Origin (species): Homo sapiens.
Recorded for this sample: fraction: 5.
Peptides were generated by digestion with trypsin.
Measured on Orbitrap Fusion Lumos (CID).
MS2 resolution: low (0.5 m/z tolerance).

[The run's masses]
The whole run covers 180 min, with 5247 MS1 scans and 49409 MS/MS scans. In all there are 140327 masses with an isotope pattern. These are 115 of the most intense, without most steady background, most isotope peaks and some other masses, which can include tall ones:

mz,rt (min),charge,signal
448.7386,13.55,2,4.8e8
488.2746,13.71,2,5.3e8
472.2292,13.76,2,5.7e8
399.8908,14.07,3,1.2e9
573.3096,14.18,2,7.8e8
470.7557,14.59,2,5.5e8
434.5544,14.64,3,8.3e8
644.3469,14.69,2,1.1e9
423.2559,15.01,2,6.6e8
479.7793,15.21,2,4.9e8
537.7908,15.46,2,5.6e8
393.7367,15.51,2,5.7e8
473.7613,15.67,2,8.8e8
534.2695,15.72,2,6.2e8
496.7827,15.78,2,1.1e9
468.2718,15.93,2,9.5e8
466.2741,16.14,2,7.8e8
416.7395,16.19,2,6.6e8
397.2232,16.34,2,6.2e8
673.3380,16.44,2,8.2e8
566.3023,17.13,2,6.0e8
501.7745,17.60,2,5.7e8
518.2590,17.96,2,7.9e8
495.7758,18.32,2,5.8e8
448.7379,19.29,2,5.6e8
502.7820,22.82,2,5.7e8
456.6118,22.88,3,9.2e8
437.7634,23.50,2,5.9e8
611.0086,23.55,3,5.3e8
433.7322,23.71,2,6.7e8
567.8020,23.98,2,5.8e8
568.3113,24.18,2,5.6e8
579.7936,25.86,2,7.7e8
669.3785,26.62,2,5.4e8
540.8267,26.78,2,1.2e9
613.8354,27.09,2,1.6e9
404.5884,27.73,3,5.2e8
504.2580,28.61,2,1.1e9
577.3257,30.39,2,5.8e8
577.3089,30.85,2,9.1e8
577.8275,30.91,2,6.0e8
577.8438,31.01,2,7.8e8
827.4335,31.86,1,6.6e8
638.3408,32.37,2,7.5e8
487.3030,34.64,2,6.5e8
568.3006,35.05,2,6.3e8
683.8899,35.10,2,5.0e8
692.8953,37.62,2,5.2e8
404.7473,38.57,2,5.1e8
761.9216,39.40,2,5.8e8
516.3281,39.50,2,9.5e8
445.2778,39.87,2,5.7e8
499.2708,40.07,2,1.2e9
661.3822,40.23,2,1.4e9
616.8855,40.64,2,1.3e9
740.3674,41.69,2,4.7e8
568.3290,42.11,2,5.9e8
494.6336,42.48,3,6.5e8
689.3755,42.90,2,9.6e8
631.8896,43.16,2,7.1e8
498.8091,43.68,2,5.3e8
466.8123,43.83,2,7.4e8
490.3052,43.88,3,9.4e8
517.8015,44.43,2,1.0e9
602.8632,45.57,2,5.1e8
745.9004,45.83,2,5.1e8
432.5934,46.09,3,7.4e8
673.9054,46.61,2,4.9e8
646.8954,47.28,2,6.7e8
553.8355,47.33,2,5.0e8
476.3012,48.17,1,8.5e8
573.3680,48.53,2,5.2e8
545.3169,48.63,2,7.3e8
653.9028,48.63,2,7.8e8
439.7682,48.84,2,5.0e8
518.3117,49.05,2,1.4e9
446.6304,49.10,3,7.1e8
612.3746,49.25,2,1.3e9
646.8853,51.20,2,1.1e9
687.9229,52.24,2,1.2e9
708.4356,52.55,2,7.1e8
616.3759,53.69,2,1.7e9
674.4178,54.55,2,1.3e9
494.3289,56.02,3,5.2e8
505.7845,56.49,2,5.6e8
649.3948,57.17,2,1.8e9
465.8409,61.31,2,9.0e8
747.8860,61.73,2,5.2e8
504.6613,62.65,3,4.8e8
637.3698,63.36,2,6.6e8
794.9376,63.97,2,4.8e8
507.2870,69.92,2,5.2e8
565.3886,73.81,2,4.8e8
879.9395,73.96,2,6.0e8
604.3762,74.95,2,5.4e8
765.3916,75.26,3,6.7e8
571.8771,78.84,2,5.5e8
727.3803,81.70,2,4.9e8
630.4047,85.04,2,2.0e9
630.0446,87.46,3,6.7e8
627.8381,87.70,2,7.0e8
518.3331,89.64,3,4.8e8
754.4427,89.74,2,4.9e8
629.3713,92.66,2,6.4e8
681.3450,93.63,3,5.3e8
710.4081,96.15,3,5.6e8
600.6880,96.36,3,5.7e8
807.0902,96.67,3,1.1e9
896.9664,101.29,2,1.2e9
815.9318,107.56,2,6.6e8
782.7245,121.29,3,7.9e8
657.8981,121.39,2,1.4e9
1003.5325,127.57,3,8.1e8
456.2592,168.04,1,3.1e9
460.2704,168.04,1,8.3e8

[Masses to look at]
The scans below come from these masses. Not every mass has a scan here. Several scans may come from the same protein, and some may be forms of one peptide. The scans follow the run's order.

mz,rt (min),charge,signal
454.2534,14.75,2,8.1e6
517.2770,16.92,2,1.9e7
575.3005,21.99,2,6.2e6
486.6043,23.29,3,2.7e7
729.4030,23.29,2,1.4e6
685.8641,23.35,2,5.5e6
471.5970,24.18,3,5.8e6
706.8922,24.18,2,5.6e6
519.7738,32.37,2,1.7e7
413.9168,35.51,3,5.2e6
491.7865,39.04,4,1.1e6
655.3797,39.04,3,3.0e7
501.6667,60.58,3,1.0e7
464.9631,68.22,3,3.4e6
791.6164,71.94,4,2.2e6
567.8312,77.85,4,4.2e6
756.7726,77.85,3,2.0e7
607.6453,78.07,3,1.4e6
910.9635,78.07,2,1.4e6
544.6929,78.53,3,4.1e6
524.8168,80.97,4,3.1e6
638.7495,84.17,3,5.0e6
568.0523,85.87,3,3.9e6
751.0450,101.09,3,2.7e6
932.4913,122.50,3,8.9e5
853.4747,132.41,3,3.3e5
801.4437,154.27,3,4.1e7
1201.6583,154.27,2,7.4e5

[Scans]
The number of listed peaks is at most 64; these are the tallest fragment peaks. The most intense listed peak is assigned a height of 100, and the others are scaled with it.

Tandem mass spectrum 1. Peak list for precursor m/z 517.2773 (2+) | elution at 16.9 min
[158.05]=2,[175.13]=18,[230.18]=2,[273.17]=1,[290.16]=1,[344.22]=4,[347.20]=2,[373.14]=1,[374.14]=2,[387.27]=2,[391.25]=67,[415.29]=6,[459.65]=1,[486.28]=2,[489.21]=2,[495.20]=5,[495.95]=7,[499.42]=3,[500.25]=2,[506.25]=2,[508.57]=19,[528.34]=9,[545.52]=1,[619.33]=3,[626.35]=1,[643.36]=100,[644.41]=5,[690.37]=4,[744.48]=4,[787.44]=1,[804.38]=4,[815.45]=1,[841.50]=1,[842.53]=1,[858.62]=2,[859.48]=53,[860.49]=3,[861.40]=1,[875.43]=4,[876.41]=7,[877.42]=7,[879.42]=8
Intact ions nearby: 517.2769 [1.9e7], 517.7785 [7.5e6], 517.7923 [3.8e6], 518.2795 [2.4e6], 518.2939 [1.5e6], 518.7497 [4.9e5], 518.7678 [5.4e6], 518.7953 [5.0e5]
Peak assignments: 175.13 [y1] | 290.16 [y2] | 391.25 [y3] | 506.25 [y4] | 619.33 [y5] | 690.37 [y6] | 344.22 [b1] | 415.29 [b2] | 528.34 [b3] | 643.36 [b4] | 744.48 [b5] | 859.48 [b6] | 489.21 [y4-NH3] | 841.50 [b6-H2O] | 508.57 [parent-H2O++] | 644.41 [b4 isotope] | 860.49 [b6 isotope]
Peptide matches:
1) [TMT6plex]-NAIDTDR	99%
From: Ubiquitin carboxyl-terminal hydrolase 24 (USP24, Q9UPU5)

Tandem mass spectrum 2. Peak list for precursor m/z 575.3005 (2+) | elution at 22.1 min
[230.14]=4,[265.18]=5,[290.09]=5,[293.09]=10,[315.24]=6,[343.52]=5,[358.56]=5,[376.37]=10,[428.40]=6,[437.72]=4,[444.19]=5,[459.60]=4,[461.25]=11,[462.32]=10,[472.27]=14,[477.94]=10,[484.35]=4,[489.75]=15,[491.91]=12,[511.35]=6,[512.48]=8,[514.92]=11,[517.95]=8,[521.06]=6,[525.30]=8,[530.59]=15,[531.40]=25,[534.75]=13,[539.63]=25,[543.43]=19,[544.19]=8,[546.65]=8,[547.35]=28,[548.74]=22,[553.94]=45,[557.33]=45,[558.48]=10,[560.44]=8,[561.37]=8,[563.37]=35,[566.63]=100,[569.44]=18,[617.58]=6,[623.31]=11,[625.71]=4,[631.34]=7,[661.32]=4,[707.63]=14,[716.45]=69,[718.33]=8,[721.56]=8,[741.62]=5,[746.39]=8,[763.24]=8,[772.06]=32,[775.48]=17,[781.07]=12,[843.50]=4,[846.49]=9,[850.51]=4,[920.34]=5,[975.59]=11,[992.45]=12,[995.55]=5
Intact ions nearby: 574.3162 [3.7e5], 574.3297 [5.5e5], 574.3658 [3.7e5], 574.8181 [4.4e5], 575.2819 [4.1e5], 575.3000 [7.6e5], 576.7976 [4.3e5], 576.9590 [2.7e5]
Peak assignments: 472.27 [b2] | 775.48 [b5] | 846.49 [b6] | 975.59 [b7] | 661.32 [y6-NH3] | 315.24 [a1] | 531.40 [a3] | 566.63 [parent-H2O++]
Peptide matches:
1) [TMT6plex]-LESSEAER	40%
2) something unlisted	60%
From: Ankycorbin (RAI14, Q9P0K7), if the peptide is right

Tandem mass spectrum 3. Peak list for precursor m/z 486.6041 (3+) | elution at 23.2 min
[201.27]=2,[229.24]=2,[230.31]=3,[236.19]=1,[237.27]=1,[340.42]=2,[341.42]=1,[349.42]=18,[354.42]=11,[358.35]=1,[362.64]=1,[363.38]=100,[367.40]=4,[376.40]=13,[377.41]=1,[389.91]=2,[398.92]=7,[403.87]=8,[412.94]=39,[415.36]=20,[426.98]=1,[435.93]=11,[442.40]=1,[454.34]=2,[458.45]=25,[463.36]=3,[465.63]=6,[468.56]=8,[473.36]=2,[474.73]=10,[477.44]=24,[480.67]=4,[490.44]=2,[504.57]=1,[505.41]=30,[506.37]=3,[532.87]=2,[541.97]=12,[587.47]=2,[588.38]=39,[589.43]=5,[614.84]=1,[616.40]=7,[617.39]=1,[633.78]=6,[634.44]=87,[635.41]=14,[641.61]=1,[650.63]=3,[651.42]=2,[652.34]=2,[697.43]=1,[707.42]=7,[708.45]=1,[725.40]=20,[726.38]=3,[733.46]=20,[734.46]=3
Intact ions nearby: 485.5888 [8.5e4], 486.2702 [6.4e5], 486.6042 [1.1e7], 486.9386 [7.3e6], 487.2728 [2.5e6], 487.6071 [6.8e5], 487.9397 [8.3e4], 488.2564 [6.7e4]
Peak assignments: 376.40 [y1] | 505.41 [y2] | 634.44 [y3] | 733.46 [y4] | 367.40 [y4++] | 435.93 [y5++] | 473.36 [b3] | 588.38 [b4] | 725.40 [b5] | 363.38 [b5++] | 412.94 [b6++] | 477.44 [b7++] | 541.97 [b8++] | 616.40 [y3-H2O] | 707.42 [b5-H2O] | 354.42 [b5-H2O++] | 403.87 [b6-H2O++] | 377.41 [y1 isotope] | 506.37 [y2 isotope] | 589.43 [b4 isotope] | 617.39 [y3-H2O isotope] | 635.41 [y3 isotope] | 708.45 [b5-H2O isotope] | 726.38 [b5 isotope] | 734.46 [y4 isotope]
Peptide matches:
1) [TMT6plex]-TAADHVEEK[TMT6plex]	99%
From: Rab GTPase-binding effector protein 1 (RABEP1, Q15276)

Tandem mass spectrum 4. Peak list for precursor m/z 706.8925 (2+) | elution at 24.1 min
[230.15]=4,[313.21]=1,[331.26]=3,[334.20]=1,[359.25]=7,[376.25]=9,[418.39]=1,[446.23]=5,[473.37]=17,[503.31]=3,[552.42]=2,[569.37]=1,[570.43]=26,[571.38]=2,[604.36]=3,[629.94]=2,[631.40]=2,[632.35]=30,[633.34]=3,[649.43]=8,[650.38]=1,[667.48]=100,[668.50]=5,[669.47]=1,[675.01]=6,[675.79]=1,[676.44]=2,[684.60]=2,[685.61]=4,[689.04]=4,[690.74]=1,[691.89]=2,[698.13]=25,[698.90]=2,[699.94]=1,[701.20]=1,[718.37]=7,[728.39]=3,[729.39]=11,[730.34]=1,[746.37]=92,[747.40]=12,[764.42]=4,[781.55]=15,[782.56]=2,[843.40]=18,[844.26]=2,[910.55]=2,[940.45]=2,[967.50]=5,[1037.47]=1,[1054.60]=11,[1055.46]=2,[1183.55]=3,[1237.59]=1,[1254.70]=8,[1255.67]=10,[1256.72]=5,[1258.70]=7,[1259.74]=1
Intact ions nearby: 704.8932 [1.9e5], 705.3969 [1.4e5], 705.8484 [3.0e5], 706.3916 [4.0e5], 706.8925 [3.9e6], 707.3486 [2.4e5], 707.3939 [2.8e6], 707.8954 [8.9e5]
Peak assignments: 376.25 [y1] | 473.37 [y2] | 570.43 [y3] | 667.48 [y4] | 781.55 [y5] | 910.55 [y6] | 967.50 [y7] | 1054.60 [y8] | 446.23 [b2] | 503.31 [b3] | 632.35 [b4] | 746.37 [b5] | 843.40 [b6] | 940.45 [b7] | 552.42 [y3-H2O] | 649.43 [y4-H2O] | 764.42 [y5-NH3] | 728.39 [b5-H2O] | 729.39 [b5-NH3] | 331.26 [a1] | 604.36 [a4] | 718.37 [a5] | 698.13 [parent-H2O++] | 571.38 [y3 isotope] | 633.34 [b4 isotope] | 668.50 [y4 isotope] | 730.34 [b5-NH3 isotope] | 747.40 [b5 isotope] | 782.56 [y5 isotope] | 844.26 [b6 isotope] | 1055.46 [y8 isotope]
Peptide matches:
1) [TMT6plex]-ESGENPPPK[TMT6plex]	99%
From: Chromosome-associated kinesin KIF4A (KIF4A, O95239)

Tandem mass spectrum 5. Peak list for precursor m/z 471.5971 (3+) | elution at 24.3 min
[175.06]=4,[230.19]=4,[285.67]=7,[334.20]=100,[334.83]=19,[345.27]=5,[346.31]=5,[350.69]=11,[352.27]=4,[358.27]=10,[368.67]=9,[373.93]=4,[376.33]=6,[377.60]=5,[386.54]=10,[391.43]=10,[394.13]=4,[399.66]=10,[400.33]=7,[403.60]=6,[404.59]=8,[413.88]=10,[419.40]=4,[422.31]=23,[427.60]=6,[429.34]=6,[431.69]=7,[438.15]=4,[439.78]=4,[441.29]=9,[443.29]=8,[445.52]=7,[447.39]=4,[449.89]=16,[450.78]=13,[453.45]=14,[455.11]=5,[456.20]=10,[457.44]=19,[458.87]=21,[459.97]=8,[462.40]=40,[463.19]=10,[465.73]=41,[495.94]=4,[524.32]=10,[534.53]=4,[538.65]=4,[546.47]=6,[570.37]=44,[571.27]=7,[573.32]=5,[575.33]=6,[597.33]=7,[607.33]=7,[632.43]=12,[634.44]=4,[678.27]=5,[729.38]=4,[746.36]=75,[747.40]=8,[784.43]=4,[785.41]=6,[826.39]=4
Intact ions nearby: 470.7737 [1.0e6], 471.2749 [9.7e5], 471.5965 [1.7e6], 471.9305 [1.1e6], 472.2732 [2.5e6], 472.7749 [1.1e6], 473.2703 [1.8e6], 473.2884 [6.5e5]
The same neutral mass as scan 4, in a different charge state and at about the same time. Shared peaks include scan 4's b4, b5, y1 and y3.
Peak assignments: 376.33 [y1] | 570.37 [y3] | 334.20 [y4++] | 391.43 [y5++] | 632.43 [b4] | 746.36 [b5] | 422.31 [b6++] | 358.27 [y1-H2O] | 456.20 [y6++ or y2-NH3] | 465.73 [parent-H2O+++] | 571.27 [y3 isotope] | 747.40 [b5 isotope]
Peptide matches:
1) [TMT6plex]-ESGENPPPK[TMT6plex]	95%
From: Chromosome-associated kinesin KIF4A (KIF4A, O95239)

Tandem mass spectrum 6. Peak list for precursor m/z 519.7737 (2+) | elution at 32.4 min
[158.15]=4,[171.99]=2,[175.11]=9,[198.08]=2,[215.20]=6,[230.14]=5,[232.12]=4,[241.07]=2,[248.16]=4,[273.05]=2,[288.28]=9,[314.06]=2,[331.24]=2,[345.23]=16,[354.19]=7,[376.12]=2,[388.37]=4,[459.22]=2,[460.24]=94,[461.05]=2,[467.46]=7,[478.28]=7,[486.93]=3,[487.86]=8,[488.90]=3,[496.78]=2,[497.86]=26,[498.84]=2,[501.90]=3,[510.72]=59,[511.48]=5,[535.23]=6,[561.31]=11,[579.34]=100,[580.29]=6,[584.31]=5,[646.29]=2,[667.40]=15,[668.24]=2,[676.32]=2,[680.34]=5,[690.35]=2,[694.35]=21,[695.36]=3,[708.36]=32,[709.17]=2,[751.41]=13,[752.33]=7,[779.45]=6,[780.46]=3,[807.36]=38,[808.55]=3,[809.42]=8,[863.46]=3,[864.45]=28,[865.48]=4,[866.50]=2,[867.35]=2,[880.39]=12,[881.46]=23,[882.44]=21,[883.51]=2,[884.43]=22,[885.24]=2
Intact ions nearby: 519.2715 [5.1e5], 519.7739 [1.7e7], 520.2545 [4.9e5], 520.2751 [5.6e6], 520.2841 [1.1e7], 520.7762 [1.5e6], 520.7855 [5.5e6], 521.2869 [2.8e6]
Peak assignments: 175.11 [y1] | 232.12 [y2] | 331.24 [y3] | 478.28 [y4] | 579.34 [y5] | 694.35 [y6] | 345.23 [b1] | 460.24 [b2] | 561.31 [b3] | 708.36 [b4] | 807.36 [b5] | 864.45 [b6] | 158.15 [y1-NH3] | 215.20 [y2-NH3] | 676.32 [y6-H2O] | 690.35 [b4-H2O] | 680.34 [a4] | 779.45 [a5] | 510.72 [parent-H2O++] | 461.05 [b2 isotope] | 580.29 [y5 isotope] | 695.36 [y6 isotope] | 709.17 [b4 isotope] | 808.55 [b5 isotope] | 865.48 [b6 isotope]
Peptide matches:
1) [TMT6plex]-DDTFVGR	99%
From: NHS-like protein 3 (NHSL3, Q9P206)

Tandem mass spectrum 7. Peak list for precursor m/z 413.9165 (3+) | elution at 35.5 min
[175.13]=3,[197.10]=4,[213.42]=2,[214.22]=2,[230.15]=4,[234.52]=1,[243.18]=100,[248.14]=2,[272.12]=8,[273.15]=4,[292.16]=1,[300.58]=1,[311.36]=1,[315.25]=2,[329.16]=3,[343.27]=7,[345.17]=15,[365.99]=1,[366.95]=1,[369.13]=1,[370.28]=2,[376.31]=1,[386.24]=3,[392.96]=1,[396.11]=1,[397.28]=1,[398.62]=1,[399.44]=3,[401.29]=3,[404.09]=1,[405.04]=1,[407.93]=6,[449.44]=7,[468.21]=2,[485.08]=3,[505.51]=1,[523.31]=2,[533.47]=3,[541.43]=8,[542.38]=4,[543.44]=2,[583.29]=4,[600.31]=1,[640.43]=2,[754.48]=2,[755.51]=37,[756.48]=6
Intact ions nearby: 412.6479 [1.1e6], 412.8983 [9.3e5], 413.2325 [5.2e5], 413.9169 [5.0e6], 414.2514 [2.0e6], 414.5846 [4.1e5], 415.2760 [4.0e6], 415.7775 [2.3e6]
Peak assignments: 175.13 [y1] | 272.12 [y2] | 243.18 [y4++] | 449.44 [y8++] | 343.27 [b1] | 541.43 [b3] | 755.51 [b5] | 533.47 [b8++] | 583.29 [y5-NH3] | 523.31 [b3-H2O] | 315.25 [a1] | 756.48 [b5 isotope]
Peptide matches:
1) [TMT6plex]-IPTVDGRPR	99%
From: NHS-like protein 3 (NHSL3, Q9P206)

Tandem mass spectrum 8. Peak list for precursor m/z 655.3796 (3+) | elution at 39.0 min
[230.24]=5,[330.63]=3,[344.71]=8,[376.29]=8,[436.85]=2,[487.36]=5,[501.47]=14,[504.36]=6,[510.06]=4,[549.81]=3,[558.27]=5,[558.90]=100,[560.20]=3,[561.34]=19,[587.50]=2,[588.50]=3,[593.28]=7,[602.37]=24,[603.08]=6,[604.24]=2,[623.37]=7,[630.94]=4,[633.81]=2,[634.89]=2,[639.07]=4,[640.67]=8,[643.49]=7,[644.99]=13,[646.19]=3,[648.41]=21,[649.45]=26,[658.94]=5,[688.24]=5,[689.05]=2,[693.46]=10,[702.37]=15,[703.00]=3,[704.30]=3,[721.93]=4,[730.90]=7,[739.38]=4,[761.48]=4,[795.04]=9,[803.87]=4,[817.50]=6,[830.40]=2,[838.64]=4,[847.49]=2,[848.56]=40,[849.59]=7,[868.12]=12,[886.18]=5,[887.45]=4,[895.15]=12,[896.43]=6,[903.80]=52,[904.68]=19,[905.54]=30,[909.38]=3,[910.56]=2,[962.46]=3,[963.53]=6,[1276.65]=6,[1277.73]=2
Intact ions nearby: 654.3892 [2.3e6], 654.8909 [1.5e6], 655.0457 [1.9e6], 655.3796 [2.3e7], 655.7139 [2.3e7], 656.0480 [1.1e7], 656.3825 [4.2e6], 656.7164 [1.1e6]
Peak assignments: 376.29 [y1] | 504.36 [y2] | 561.34 [y3] | 648.41 [y4] | 761.48 [y5] | 848.56 [y6] | 963.53 [y7] | 1276.65 [y10] | 639.07 [y10++] | 817.50 [y11++] | 344.71 [b2++] | 501.47 [b5++] | 558.90 [b6++] | 602.37 [b7++] | 658.94 [b8++] | 702.37 [b9++] | 730.90 [b10++] | 795.04 [b11++] | 487.36 [y2-NH3] | 693.46 [b9-H2O++] | 721.93 [b10-H2O++] | 649.45 [parent-H2O+++] | 849.59 [y6 isotope] | 1277.73 [y10 isotope]
Peptide matches:
1) [TMT6plex]-TK[TMT6plex]PSEDSLSGQK[TMT6plex]	99%
From: RNA-binding protein FXR2 (FXR2, P51116)

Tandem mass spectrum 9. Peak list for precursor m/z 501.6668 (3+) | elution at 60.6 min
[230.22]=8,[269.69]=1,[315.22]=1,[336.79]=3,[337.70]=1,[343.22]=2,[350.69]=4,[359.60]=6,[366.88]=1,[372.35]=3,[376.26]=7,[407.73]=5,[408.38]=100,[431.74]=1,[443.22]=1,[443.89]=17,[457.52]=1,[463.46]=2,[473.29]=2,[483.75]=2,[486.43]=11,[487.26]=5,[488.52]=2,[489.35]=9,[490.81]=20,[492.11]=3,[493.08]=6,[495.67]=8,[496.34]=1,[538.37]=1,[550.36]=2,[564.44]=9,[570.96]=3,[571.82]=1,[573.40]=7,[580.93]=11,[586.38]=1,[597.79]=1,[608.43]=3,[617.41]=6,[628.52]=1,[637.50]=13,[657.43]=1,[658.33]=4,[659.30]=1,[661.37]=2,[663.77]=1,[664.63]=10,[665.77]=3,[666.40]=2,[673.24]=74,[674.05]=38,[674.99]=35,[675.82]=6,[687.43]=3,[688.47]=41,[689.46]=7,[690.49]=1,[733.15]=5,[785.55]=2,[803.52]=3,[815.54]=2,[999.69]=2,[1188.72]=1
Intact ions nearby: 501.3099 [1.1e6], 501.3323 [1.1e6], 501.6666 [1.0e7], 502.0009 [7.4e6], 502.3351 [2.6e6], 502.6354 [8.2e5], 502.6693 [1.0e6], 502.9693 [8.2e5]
Peak assignments: 376.26 [y1] | 617.41 [y3] | 688.47 [y4] | 803.52 [y5] | 580.93 [y6++] | 350.69 [b2++] | 815.54 [b3] | 408.38 [b3++] | 443.89 [b4++] | 564.44 [b6++] | 486.43 [y2-H2O] | 495.67 [parent-H2O+++] | 689.46 [y4 isotope]
Peptide matches:
1) [TMT6plex]-LK[TMT6plex]DALQK[TMT6plex]	99%
From: Chromosome-associated kinesin KIF4A (KIF4A, O95239) (or a close relative)

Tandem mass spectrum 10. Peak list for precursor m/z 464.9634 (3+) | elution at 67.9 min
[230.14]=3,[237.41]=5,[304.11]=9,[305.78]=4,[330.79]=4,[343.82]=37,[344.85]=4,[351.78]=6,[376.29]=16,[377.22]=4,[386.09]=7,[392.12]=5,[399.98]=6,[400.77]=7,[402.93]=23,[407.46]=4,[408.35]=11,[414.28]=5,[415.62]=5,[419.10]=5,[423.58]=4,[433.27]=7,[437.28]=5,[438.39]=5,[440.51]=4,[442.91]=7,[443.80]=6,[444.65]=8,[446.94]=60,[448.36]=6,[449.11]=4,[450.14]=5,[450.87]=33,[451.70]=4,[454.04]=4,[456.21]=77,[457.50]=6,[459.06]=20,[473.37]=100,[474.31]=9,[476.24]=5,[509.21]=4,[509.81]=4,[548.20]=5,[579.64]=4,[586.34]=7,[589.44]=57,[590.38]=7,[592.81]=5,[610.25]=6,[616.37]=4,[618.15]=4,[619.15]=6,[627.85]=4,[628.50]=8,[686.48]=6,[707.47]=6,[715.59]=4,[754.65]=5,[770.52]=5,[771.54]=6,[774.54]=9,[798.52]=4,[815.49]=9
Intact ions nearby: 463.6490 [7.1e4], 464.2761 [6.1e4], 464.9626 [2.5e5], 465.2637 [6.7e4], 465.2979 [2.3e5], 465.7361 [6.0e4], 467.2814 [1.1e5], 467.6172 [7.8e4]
Peak assignments: 376.29 [y1] | 473.37 [y2] | 707.47 [y4] | 402.93 [y5++] | 589.44 [b3] | 686.48 [b4] | 343.82 [b4++] | 448.36 [a2] | 474.31 [y2 isotope] | 590.38 [b3 isotope]
Peptide matches:
1) [TMT6plex]-FVIPPHPK[TMT6plex]	99%
From: NHS-like protein 3 (NHSL3, Q9P206)

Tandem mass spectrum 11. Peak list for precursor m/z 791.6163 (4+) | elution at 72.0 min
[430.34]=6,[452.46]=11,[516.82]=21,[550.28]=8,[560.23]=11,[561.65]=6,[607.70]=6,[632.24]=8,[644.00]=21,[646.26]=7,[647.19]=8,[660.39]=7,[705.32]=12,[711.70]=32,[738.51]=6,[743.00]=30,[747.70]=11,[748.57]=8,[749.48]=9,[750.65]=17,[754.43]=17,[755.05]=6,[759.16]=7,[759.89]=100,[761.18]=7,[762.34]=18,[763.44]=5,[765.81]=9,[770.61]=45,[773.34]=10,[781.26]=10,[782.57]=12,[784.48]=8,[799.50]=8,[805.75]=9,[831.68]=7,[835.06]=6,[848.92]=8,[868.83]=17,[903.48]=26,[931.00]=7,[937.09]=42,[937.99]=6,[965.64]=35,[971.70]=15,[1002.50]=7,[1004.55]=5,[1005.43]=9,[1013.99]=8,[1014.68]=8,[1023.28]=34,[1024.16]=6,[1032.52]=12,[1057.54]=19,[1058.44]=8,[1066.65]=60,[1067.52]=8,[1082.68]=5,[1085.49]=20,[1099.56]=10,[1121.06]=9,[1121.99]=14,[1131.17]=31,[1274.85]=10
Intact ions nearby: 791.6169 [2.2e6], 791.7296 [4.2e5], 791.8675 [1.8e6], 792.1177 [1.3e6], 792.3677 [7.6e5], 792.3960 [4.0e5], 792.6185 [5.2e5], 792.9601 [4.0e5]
Peak assignments: 765.81 [y13++] | 831.68 [y14++] | 937.09 [y16++] | 965.64 [y17++] | 1023.28 [y18++] | 1066.65 [y19++] | 711.70 [y19+++] | 1131.17 [y20++] | 430.34 [b2] | 903.48 [b7] | 1032.52 [b8] | 1013.99 [y18-H2O++] | 1057.54 [y19-H2O++] | 1121.99 [y20-H2O++] | 743.00 [b13-H2O++] | 1004.55 [a8] | 754.43 [y6-H2O or y20+++]
Peptide matches:
1) [TMT6plex]-TVMDGGLESDGPNMTENGLEDESRPQR	90%
From: RNA-binding protein FXR2 (FXR2, P51116)

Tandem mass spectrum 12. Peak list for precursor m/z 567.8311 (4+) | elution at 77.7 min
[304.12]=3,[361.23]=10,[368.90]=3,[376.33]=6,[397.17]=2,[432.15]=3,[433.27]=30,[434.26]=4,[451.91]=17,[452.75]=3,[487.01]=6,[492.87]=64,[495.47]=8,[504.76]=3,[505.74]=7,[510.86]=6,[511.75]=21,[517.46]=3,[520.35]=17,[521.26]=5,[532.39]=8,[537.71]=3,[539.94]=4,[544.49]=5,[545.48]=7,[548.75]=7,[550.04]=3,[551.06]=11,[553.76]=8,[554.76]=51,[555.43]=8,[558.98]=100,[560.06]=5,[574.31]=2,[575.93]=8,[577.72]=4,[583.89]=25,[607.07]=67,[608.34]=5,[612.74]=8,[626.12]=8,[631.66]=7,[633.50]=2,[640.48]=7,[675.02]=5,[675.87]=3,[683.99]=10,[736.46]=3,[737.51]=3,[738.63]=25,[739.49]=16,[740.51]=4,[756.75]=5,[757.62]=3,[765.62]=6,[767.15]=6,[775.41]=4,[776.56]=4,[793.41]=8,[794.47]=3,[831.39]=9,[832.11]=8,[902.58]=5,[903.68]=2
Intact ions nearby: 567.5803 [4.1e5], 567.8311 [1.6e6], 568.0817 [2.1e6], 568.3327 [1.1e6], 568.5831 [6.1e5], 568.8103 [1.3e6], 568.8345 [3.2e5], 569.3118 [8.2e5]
Peak assignments: 376.33 [y1] | 433.27 [y2] | 520.35 [y3] | 736.46 [y5] | 793.41 [y6] | 575.93 [y7++] | 683.99 [y9++] | 902.58 [b6] | 451.91 [b6++] | 495.47 [b7++] | 738.63 [b9++] | 831.39 [b11++] | 775.41 [y6-H2O] | 551.06 [b8-H2O++] | 434.26 [y2 isotope] | 521.26 [y3 isotope] | 794.47 [y6 isotope] | 903.68 [b6 isotope]
Peptide matches:
1) [TMT6plex]-PLISVYSEK[TMT6plex]GESSGK[TMT6plex]	99%
From: Large ribosomal subunit protein uL4 (RPL4, P36578)

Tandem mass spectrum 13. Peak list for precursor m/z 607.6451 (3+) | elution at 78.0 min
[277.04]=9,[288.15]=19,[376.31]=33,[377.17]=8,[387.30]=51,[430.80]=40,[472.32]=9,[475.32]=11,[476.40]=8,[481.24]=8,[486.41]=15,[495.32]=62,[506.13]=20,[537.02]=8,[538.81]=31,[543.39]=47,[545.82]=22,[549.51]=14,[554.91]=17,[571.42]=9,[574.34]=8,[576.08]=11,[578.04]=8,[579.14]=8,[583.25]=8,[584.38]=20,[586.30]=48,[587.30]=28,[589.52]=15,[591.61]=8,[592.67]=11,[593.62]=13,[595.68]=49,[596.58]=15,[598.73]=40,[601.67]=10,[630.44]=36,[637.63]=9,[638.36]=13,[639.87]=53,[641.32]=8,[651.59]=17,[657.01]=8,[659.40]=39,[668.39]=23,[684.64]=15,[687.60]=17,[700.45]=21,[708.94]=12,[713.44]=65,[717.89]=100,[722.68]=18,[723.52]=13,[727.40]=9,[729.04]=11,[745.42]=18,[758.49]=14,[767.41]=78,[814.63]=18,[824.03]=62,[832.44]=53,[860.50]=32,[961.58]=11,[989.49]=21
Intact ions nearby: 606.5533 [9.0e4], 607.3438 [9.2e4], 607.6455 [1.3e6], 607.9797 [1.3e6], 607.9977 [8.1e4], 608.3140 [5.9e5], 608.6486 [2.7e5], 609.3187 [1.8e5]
Peak assignments: 288.15 [y2] | 387.30 [y3] | 486.41 [y4] | 543.39 [y5] | 630.44 [y6] | 745.42 [y7] | 832.44 [y8] | 961.58 [y9] | 481.24 [y9++] | 554.91 [y10++] | 584.38 [b4] | 713.44 [b5] | 860.50 [b6] | 989.49 [b7] | 538.81 [b8++] | 639.87 [b10++] | 668.39 [b11++] | 717.89 [b12++] | 767.41 [b13++] | 824.03 [b14++] | 659.40 [b11-H2O++] | 708.94 [b12-H2O++] | 758.49 [b13-H2O++] | 495.32 [b7++ or b3-H2O]
Peptide matches:
1) [TMT6plex]-GPEAEFESDSGVVLR	99%
From: SRR1-like protein (SRRD, Q9UH36)

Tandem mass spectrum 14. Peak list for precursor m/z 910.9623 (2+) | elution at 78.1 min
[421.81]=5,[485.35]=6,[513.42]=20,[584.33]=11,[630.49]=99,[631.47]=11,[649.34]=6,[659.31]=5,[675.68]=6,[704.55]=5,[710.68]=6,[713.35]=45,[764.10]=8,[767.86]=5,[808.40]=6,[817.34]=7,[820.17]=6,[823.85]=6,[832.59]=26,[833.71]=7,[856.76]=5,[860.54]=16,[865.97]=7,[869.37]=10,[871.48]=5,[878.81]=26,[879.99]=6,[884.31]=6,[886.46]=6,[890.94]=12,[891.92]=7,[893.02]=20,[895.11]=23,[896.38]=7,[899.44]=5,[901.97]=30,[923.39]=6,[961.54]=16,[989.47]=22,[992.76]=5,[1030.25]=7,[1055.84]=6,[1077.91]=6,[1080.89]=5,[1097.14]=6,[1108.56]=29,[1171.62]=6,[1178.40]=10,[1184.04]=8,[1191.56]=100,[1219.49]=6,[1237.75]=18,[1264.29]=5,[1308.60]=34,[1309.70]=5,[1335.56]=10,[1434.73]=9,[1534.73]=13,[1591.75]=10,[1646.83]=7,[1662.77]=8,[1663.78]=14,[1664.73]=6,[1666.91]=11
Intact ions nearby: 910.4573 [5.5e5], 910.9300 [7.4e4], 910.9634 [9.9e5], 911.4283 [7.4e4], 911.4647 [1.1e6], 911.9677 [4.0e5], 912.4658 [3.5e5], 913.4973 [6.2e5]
The same neutral mass as scan 13, at another charge and at about the same time. Shared peaks include that scan's b4, b5, b6, b7, y6 and y9.
Peak assignments: 630.49 [y6] | 961.54 [y9] | 1108.56 [y10] | 1237.75 [y11] | 1308.60 [y12] | 1534.73 [y14] | 767.86 [y14++] | 513.42 [b3] | 584.33 [b4] | 713.35 [b5] | 860.54 [b6] | 989.47 [b7] | 1191.56 [b9] | 1335.56 [b11] | 1434.73 [b12] | 1646.83 [b14] | 485.35 [a3] | 832.59 [y8 or a6] | 901.97 [parent-H2O++] | 631.47 [y6 isotope] | 1309.70 [y12 isotope]
Peptide matches:
1) [TMT6plex]-GPEAEFESDSGVVLR	99%
From: SRR1-like protein (SRRD, Q9UH36)

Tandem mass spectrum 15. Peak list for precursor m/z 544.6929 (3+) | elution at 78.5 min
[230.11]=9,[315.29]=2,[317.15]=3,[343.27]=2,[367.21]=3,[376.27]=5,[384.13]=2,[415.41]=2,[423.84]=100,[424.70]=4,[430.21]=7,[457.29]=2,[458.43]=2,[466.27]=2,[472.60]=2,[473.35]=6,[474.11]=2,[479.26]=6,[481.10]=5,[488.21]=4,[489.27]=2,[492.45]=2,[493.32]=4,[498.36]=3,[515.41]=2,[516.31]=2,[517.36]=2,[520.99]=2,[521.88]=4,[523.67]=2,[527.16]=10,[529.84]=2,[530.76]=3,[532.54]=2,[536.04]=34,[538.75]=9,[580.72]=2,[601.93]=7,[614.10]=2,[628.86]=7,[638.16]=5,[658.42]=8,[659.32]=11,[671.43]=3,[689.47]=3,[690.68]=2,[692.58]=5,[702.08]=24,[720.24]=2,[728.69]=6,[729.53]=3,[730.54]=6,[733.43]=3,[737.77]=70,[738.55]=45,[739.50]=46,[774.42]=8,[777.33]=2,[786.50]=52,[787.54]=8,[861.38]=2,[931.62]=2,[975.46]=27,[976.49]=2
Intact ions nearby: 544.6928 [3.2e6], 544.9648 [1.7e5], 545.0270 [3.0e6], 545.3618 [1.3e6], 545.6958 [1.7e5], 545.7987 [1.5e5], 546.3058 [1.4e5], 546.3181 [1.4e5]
Peak assignments: 376.27 [y1] | 733.43 [y2] | 423.84 [y3++] | 601.93 [y6++] | 658.42 [y7++] | 317.15 [b1] | 430.21 [b2] | 671.43 [b4] | 786.50 [b5] | 628.86 [b7++] | 515.41 [a3] | 538.75 [parent-H2O+++] | 787.54 [b5 isotope]
Peptide matches:
1) [TMT6plex]-SIIQDLK[TMT6plex]K[TMT6plex]	99%
From: Ubiquitin carboxyl-terminal hydrolase 24 (USP24, Q9UPU5)

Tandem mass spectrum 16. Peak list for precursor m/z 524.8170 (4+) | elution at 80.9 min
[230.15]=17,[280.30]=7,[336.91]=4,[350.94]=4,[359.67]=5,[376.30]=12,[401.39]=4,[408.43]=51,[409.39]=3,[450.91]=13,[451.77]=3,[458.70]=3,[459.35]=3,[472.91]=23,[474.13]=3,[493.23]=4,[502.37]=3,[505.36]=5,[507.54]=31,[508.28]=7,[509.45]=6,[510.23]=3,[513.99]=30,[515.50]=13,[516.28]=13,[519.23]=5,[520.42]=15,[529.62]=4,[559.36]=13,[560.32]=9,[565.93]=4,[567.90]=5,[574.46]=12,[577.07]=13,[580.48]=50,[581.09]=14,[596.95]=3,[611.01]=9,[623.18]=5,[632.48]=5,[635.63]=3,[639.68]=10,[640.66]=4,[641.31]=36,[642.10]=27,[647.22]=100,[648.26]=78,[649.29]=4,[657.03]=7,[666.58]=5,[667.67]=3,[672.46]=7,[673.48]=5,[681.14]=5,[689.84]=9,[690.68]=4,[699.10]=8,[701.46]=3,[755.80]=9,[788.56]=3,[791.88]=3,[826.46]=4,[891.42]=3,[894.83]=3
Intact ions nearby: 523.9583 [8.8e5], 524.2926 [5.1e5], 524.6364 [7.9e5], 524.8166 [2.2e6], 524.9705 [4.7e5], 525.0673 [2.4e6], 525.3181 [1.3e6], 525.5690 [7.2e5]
Peak assignments: 376.30 [y1] | 577.07 [y7++] | 641.31 [y8++] | 699.10 [y9++] | 755.80 [y10++] | 408.43 [b3++] | 472.91 [b4++] | 611.01 [b6++] | 639.68 [b7++] | 574.46 [b10+++] | 559.36 [a1] | 672.46 [a2] | 689.84 [b8++ or y9-H2O++]
Peptide matches:
1) [TMT6plex]-K[TMT6plex]LDELYGTWRK[TMT6plex]	99%
From: Large ribosomal subunit protein uL4 (RPL4, P36578)

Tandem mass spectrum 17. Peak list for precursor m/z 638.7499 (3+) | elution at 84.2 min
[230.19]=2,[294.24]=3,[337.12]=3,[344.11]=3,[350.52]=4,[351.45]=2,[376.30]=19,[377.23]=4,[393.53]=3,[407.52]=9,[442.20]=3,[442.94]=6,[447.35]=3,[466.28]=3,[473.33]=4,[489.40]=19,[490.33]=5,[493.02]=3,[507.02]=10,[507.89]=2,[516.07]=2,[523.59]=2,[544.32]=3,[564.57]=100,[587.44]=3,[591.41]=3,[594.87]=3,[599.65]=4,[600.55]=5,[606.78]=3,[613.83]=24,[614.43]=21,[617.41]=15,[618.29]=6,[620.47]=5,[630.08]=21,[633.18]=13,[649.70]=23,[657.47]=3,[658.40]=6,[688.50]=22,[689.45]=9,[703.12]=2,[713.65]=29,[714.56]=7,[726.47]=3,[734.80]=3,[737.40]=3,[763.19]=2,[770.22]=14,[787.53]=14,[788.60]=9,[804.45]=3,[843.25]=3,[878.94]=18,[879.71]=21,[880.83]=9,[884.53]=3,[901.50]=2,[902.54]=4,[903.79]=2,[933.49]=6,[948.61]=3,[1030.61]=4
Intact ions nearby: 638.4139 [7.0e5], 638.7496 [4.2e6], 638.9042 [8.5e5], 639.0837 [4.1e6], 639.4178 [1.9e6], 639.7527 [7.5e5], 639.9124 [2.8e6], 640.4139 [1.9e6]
Peak assignments: 376.30 [y1] | 489.40 [y2] | 617.41 [y3] | 688.50 [y4] | 787.53 [y5] | 902.54 [y6] | 1030.61 [y7] | 587.44 [b1] | 294.24 [b1++] | 407.52 [b3++] | 564.57 [b6++] | 613.83 [b7++] | 649.70 [b8++] | 713.65 [b9++] | 770.22 [b10++] | 507.02 [b5++ or y7-H2O++] | 377.23 [y1 isotope] | 490.33 [y2 isotope] | 618.29 [y3 isotope] | 689.45 [y4 isotope] | 788.60 [y5 isotope]
Peptide matches:
1) [TMT6plex]-K[TMT6plex]ILAQDVAQLK[TMT6plex]	99%
From: Chromosome-associated kinesin KIF4A (KIF4A, O95239)

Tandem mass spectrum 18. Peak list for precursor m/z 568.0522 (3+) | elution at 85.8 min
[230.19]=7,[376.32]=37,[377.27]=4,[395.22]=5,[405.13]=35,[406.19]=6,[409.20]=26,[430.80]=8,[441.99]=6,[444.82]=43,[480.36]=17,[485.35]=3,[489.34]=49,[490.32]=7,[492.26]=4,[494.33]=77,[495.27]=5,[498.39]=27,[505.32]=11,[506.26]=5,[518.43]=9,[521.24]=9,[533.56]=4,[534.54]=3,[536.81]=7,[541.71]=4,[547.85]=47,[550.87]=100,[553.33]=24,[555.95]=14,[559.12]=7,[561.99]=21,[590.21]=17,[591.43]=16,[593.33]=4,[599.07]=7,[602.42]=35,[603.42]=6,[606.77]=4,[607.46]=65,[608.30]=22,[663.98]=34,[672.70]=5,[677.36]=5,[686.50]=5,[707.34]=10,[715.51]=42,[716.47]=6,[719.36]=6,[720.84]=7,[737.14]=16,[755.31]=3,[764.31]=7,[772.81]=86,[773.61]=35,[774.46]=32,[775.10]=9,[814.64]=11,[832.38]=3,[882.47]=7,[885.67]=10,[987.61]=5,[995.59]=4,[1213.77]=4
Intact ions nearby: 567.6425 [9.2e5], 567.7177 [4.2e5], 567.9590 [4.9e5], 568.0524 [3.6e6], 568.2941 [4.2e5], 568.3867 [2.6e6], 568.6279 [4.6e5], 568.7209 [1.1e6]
Peak assignments: 376.32 [y1] | 489.34 [y2] | 602.42 [y3] | 715.51 [y4] | 814.64 [y5] | 885.67 [y6] | 686.50 [y8++] | 409.20 [b3++] | 444.82 [b4++] | 987.61 [b5] | 494.33 [b5++] | 550.87 [b6++] | 1213.77 [b7] | 607.46 [b7++] | 663.98 [b8++] | 485.35 [b5-H2O++] | 561.99 [parent-H2O+++] | 377.27 [y1 isotope] | 490.32 [y2 isotope] | 603.42 [y3 isotope] | 716.47 [y4 isotope]
Peptide matches:
1) [TMT6plex]-TK[TMT6plex]EAVLLLK[TMT6plex]	99%
From: Large ribosomal subunit protein uL4 (RPL4, P36578)

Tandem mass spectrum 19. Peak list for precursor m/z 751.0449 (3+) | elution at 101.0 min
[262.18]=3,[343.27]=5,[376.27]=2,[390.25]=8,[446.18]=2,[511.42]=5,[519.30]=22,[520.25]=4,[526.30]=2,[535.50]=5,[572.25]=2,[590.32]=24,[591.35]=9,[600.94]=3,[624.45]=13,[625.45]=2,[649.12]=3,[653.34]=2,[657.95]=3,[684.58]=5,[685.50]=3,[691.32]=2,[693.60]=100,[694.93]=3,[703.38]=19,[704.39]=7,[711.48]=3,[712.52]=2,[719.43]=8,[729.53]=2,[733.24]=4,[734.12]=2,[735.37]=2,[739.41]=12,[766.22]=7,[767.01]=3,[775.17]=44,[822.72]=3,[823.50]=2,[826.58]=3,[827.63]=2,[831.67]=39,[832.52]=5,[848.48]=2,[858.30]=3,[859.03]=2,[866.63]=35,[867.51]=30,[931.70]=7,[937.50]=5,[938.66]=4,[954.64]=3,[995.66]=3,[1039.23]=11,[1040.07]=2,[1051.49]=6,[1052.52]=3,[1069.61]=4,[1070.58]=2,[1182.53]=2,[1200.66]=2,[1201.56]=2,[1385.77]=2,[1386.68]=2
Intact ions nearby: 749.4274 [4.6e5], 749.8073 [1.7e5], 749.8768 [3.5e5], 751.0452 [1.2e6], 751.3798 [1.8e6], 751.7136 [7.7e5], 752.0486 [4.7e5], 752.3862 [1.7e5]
Peak assignments: 262.18 [y2] | 390.25 [y3] | 519.30 [y4] | 590.32 [y5] | 703.38 [y6] | 526.30 [y9++] | 343.27 [b1] | 511.42 [b3] | 624.45 [b4] | 711.48 [b5] | 826.58 [b6] | 954.64 [b7] | 1069.61 [b8] | 1200.66 [b9] | 600.94 [b9++] | 657.95 [b10++] | 1385.77 [b11] | 693.60 [b11++] | 775.17 [b12++] | 831.67 [b13++] | 931.70 [b15++] | 995.66 [b16++] | 1039.23 [b17++] | 866.63 [y7 or b14++] | 520.25 [y4 isotope] | 591.35 [y5 isotope] | 625.45 [b4 isotope] | 827.63 [b6 isotope] | 1070.58 [b8 isotope] | 1201.56 [b9 isotope] | 1386.68 [b11 isotope]
Peptide matches:
1) [TMT6plex]-LPAISDQDMNAYLAEQSR	99%
From: Plexin-A2 (PLXNA2, O75051)

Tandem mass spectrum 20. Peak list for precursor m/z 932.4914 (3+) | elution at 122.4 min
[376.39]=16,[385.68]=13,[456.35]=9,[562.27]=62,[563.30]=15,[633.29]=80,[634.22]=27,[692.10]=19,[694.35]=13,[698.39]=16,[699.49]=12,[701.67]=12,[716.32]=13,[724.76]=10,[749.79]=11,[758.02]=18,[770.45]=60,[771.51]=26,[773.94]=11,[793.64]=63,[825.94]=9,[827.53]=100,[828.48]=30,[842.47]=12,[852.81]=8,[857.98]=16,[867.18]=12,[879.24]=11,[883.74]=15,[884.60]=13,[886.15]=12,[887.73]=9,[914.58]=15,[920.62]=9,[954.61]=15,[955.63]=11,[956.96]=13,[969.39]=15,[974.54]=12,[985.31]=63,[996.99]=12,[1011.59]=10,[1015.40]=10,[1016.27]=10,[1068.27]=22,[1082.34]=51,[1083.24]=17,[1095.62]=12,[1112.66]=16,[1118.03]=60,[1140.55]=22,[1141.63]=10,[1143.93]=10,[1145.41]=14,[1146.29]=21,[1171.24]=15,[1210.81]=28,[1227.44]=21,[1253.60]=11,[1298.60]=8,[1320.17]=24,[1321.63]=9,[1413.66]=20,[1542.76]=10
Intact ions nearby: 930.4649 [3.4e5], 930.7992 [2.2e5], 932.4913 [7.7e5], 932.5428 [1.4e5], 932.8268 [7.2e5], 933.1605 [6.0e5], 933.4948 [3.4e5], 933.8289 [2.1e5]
Peak assignments: 562.27 [y3] | 633.29 [y4] | 770.45 [y5] | 385.68 [y5++] | 954.61 [y7] | 1140.55 [y9] | 1253.60 [y10] | 692.10 [y11++] | 842.47 [y13++] | 985.31 [y16++] | 456.35 [b2] | 698.39 [b5] | 827.53 [b6] | 1011.59 [b8] | 1112.66 [b9] | 1298.60 [b10] | 1413.66 [b11] | 1542.76 [b12] | 956.96 [b16++] | 1082.34 [b18++] | 1118.03 [b19++] | 1146.29 [b20++] | 1210.81 [b21++] | 563.30 [y3 isotope] | 634.22 [y4 isotope] | 771.51 [y5 isotope] | 955.63 [y7 isotope] | 1141.63 [y9 isotope]
Peptide matches:
1) [TMT6plex]-LLGGQEPSTWDELGEALHAGEK[TMT6plex]	99%
From: Zinc finger protein 324A (ZNF324, O75467) (or a close relative)

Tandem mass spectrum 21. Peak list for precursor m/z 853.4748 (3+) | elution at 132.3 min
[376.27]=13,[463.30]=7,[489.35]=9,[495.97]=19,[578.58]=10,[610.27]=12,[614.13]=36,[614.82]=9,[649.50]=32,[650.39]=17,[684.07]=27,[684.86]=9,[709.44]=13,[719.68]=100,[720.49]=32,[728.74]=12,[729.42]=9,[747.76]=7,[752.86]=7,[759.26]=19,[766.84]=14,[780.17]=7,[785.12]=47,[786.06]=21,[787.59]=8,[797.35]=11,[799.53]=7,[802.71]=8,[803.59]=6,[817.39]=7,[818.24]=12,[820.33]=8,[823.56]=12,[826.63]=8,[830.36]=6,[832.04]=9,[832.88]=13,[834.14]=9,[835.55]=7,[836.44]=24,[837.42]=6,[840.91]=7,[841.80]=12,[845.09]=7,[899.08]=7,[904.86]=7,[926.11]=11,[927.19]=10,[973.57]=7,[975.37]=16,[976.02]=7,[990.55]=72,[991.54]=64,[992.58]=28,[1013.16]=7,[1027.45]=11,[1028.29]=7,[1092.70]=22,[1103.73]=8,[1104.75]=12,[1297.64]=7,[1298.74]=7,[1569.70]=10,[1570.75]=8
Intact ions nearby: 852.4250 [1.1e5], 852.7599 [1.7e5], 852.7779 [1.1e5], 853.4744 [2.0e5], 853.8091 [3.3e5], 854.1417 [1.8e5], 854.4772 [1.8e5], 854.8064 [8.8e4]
Peak assignments: none
Peptide matches: no reliable match

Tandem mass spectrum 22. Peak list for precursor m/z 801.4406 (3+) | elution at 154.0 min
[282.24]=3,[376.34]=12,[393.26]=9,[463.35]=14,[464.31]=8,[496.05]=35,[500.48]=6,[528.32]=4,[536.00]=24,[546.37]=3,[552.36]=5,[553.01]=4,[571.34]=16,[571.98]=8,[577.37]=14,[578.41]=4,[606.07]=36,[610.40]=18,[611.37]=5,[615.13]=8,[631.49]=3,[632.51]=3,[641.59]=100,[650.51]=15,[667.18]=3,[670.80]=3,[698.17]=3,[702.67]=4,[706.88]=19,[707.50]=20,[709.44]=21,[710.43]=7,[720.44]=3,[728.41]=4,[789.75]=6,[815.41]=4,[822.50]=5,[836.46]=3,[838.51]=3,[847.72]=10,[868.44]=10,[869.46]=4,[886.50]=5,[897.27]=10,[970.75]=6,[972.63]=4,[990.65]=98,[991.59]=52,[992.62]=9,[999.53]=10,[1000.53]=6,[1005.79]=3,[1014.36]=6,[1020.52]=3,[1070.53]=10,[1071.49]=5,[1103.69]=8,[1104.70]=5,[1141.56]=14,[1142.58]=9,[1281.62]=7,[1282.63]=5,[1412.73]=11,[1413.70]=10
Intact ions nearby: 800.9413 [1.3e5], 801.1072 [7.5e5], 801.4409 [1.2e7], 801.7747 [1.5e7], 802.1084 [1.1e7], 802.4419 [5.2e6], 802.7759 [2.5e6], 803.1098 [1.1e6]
Peak assignments: 376.34 [y1] | 463.35 [y2] | 610.40 [y3] | 709.44 [y4] | 822.50 [y5] | 990.65 [y7] | 496.05 [y7++] | 1103.69 [y8] | 552.36 [y8++] | 631.49 [y10++] | 667.18 [y11++] | 702.67 [y12++] | 393.26 [b1] | 464.31 [b2] | 577.37 [b3] | 728.41 [b4] | 815.41 [b5] | 886.50 [b6] | 999.53 [b7] | 1070.53 [b8] | 536.00 [b8++] | 1141.56 [b9] | 571.34 [b9++] | 615.13 [b10++] | 650.51 [b11++] | 1412.73 [b12] | 706.88 [b12++] | 847.72 [b15++] | 897.27 [b16++] | 972.63 [y7-H2O] | 868.44 [b6-H2O] | 606.07 [b10-H2O++] | 1281.62 [b11-H2O] | 641.59 [b11-H2O++] | 578.41 [b3 isotope] | 611.37 [y3 isotope] | 869.46 [b6-H2O isotope] | 991.59 [y7 isotope] | 1000.53 [b7 isotope] | 1071.49 [b8 isotope] | 1104.70 [y8 isotope] | 1142.58 [b9 isotope] | 1282.63 [b11-H2O isotope] | 1413.70 [b12 isotope]
Peptide matches:
1) [TMT6plex]-YAIC[Trioxidation]SALAASALPALVM[Oxidation]SK[TMT6plex]	90%
From: Large ribosomal subunit protein uL4 (RPL4, P36578)

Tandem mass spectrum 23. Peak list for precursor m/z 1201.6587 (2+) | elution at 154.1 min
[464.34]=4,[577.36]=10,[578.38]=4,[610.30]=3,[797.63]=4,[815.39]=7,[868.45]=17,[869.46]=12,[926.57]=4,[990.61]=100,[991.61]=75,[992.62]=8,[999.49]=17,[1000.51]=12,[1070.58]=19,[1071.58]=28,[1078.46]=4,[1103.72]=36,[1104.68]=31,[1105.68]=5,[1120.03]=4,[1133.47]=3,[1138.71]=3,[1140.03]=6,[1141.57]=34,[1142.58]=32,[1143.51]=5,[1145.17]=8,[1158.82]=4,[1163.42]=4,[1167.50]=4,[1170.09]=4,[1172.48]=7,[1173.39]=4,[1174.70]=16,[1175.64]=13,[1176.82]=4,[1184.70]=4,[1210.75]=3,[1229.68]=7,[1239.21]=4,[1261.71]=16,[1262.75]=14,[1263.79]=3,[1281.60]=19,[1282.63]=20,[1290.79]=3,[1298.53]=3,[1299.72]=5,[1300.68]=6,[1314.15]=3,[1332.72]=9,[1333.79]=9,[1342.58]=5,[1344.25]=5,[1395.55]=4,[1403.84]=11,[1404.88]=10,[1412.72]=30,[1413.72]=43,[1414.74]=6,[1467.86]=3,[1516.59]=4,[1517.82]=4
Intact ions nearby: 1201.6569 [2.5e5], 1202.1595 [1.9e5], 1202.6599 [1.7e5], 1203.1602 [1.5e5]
Same neutral mass as scan 22, at another charge and at about the same time. The peaks in common include that scan's b5, b7, b8, b9, b12, y3, y7 and y8.
Peak assignments: 610.30 [y3] | 990.61 [y7] | 1103.72 [y8] | 1174.70 [y9] | 1261.71 [y10] | 1332.72 [y11] | 1403.84 [y12] | 464.34 [b2] | 577.36 [b3] | 815.39 [b5] | 999.49 [b7] | 1070.58 [b8] | 1141.57 [b9] | 1299.72 [b11] | 1412.72 [b12] | 868.45 [b6-H2O] | 1281.60 [b11-H2O] | 1282.63 [b11-NH3] | 578.38 [b3 isotope] | 869.46 [b6-H2O isotope] | 991.61 [y7 isotope] | 1000.51 [b7 isotope] | 1104.68 [y8 isotope] | 1175.64 [y9 isotope] | 1262.75 [y10 isotope] | 1333.79 [y11 isotope] | 1404.88 [y12 isotope]
Peptide matches:
1) [TMT6plex]-YAIC[Trioxidation]SALAASALPALVM[Oxidation]SK[TMT6plex]	85%
2) something unlisted	15%
From: Large ribosomal subunit protein uL4 (RPL4, P36578)

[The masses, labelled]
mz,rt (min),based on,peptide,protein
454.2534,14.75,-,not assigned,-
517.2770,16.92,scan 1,[TMT6plex]-NAIDTDR,USP24
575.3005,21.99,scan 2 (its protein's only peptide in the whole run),[TMT6plex]-LESSEAER (only a guess),"RAI14, if the peptide is right (rests on one peptide)"
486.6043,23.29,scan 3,[TMT6plex]-TAADHVEEK[TMT6plex],RABEP1
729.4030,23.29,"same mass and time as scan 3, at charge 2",[TMT6plex]-TAADHVEEK[TMT6plex],RABEP1
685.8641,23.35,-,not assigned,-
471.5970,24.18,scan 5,[TMT6plex]-ESGENPPPK[TMT6plex],KIF4A
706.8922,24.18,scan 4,[TMT6plex]-ESGENPPPK[TMT6plex],KIF4A
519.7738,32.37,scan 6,[TMT6plex]-DDTFVGR,NHSL3
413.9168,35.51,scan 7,[TMT6plex]-IPTVDGRPR,NHSL3
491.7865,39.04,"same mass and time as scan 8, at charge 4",[TMT6plex]-TK[TMT6plex]PSEDSLSGQK[TMT6plex],FXR2
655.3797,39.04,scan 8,[TMT6plex]-TK[TMT6plex]PSEDSLSGQK[TMT6plex],FXR2
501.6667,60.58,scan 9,[TMT6plex]-LK[TMT6plex]DALQK[TMT6plex],KIF4A (or a close relative)
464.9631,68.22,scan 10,[TMT6plex]-FVIPPHPK[TMT6plex],NHSL3
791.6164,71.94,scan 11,[TMT6plex]-TVMDGGLESDGPNMTENGLEDESRPQR,FXR2
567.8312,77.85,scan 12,[TMT6plex]-PLISVYSEK[TMT6plex]GESSGK[TMT6plex],RPL4
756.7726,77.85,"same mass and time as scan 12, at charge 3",[TMT6plex]-PLISVYSEK[TMT6plex]GESSGK[TMT6plex],RPL4
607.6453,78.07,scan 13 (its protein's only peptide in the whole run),[TMT6plex]-GPEAEFESDSGVVLR,SRRD (rests on one peptide)
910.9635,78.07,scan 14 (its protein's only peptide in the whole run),[TMT6plex]-GPEAEFESDSGVVLR,SRRD (rests on one peptide)
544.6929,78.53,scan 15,[TMT6plex]-SIIQDLK[TMT6plex]K[TMT6plex],USP24
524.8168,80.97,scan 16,[TMT6plex]-K[TMT6plex]LDELYGTWRK[TMT6plex],RPL4
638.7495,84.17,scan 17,[TMT6plex]-K[TMT6plex]ILAQDVAQLK[TMT6plex],KIF4A
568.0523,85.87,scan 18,[TMT6plex]-TK[TMT6plex]EAVLLLK[TMT6plex],RPL4
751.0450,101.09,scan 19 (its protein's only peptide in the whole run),[TMT6plex]-LPAISDQDMNAYLAEQSR,PLXNA2 (rests on one peptide)
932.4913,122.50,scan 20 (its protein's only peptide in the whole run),[TMT6plex]-LLGGQEPSTWDELGEALHAGEK[TMT6plex],ZNF324 (or a close relative) (rests on one peptide)
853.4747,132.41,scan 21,not assigned,-
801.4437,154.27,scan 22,[TMT6plex]-YAIC[Trioxidation]SALAASALPALVM[Oxidation]SK[TMT6plex],RPL4
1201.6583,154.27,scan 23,[TMT6plex]-YAIC[Trioxidation]SALAASALPALVM[Oxidation]SK[TMT6plex],RPL4

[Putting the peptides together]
- Scans 1 and 15: 2 peptides of Ubiquitin carboxyl-terminal hydrolase 24 (USP24, Q9UPU5). These scans cover residues 425-431 and 657-664 of its 2620 residues.
- Scans 4, 5, 9 and 17: 3 peptides of Chromosome-associated kinesin KIF4A (KIF4A, O95239). These scans cover residues 714-720, 772-782 and 786-794 of its 1232 residues. 1 of the peptides could also come from a close relative.
- Scans 6, 7 and 10: 3 peptides of NHS-like protein 3 (NHSL3, Q9P206). These scans cover residues 197-205, 243-249 and 599-606 of its 1035 residues.
- Scans 8 and 11: 2 peptides of RNA-binding protein FXR2 (FXR2, P51116). These scans cover residues 558-584 and 631-642 of its 673 residues.
- Scans 12, 16, 18, 22 and 23: 4 peptides of Large ribosomal subunit protein uL4 (RPL4, P36578). These scans cover residues 6-20, 122-140, 164-172 and 259-269 of its 427 residues.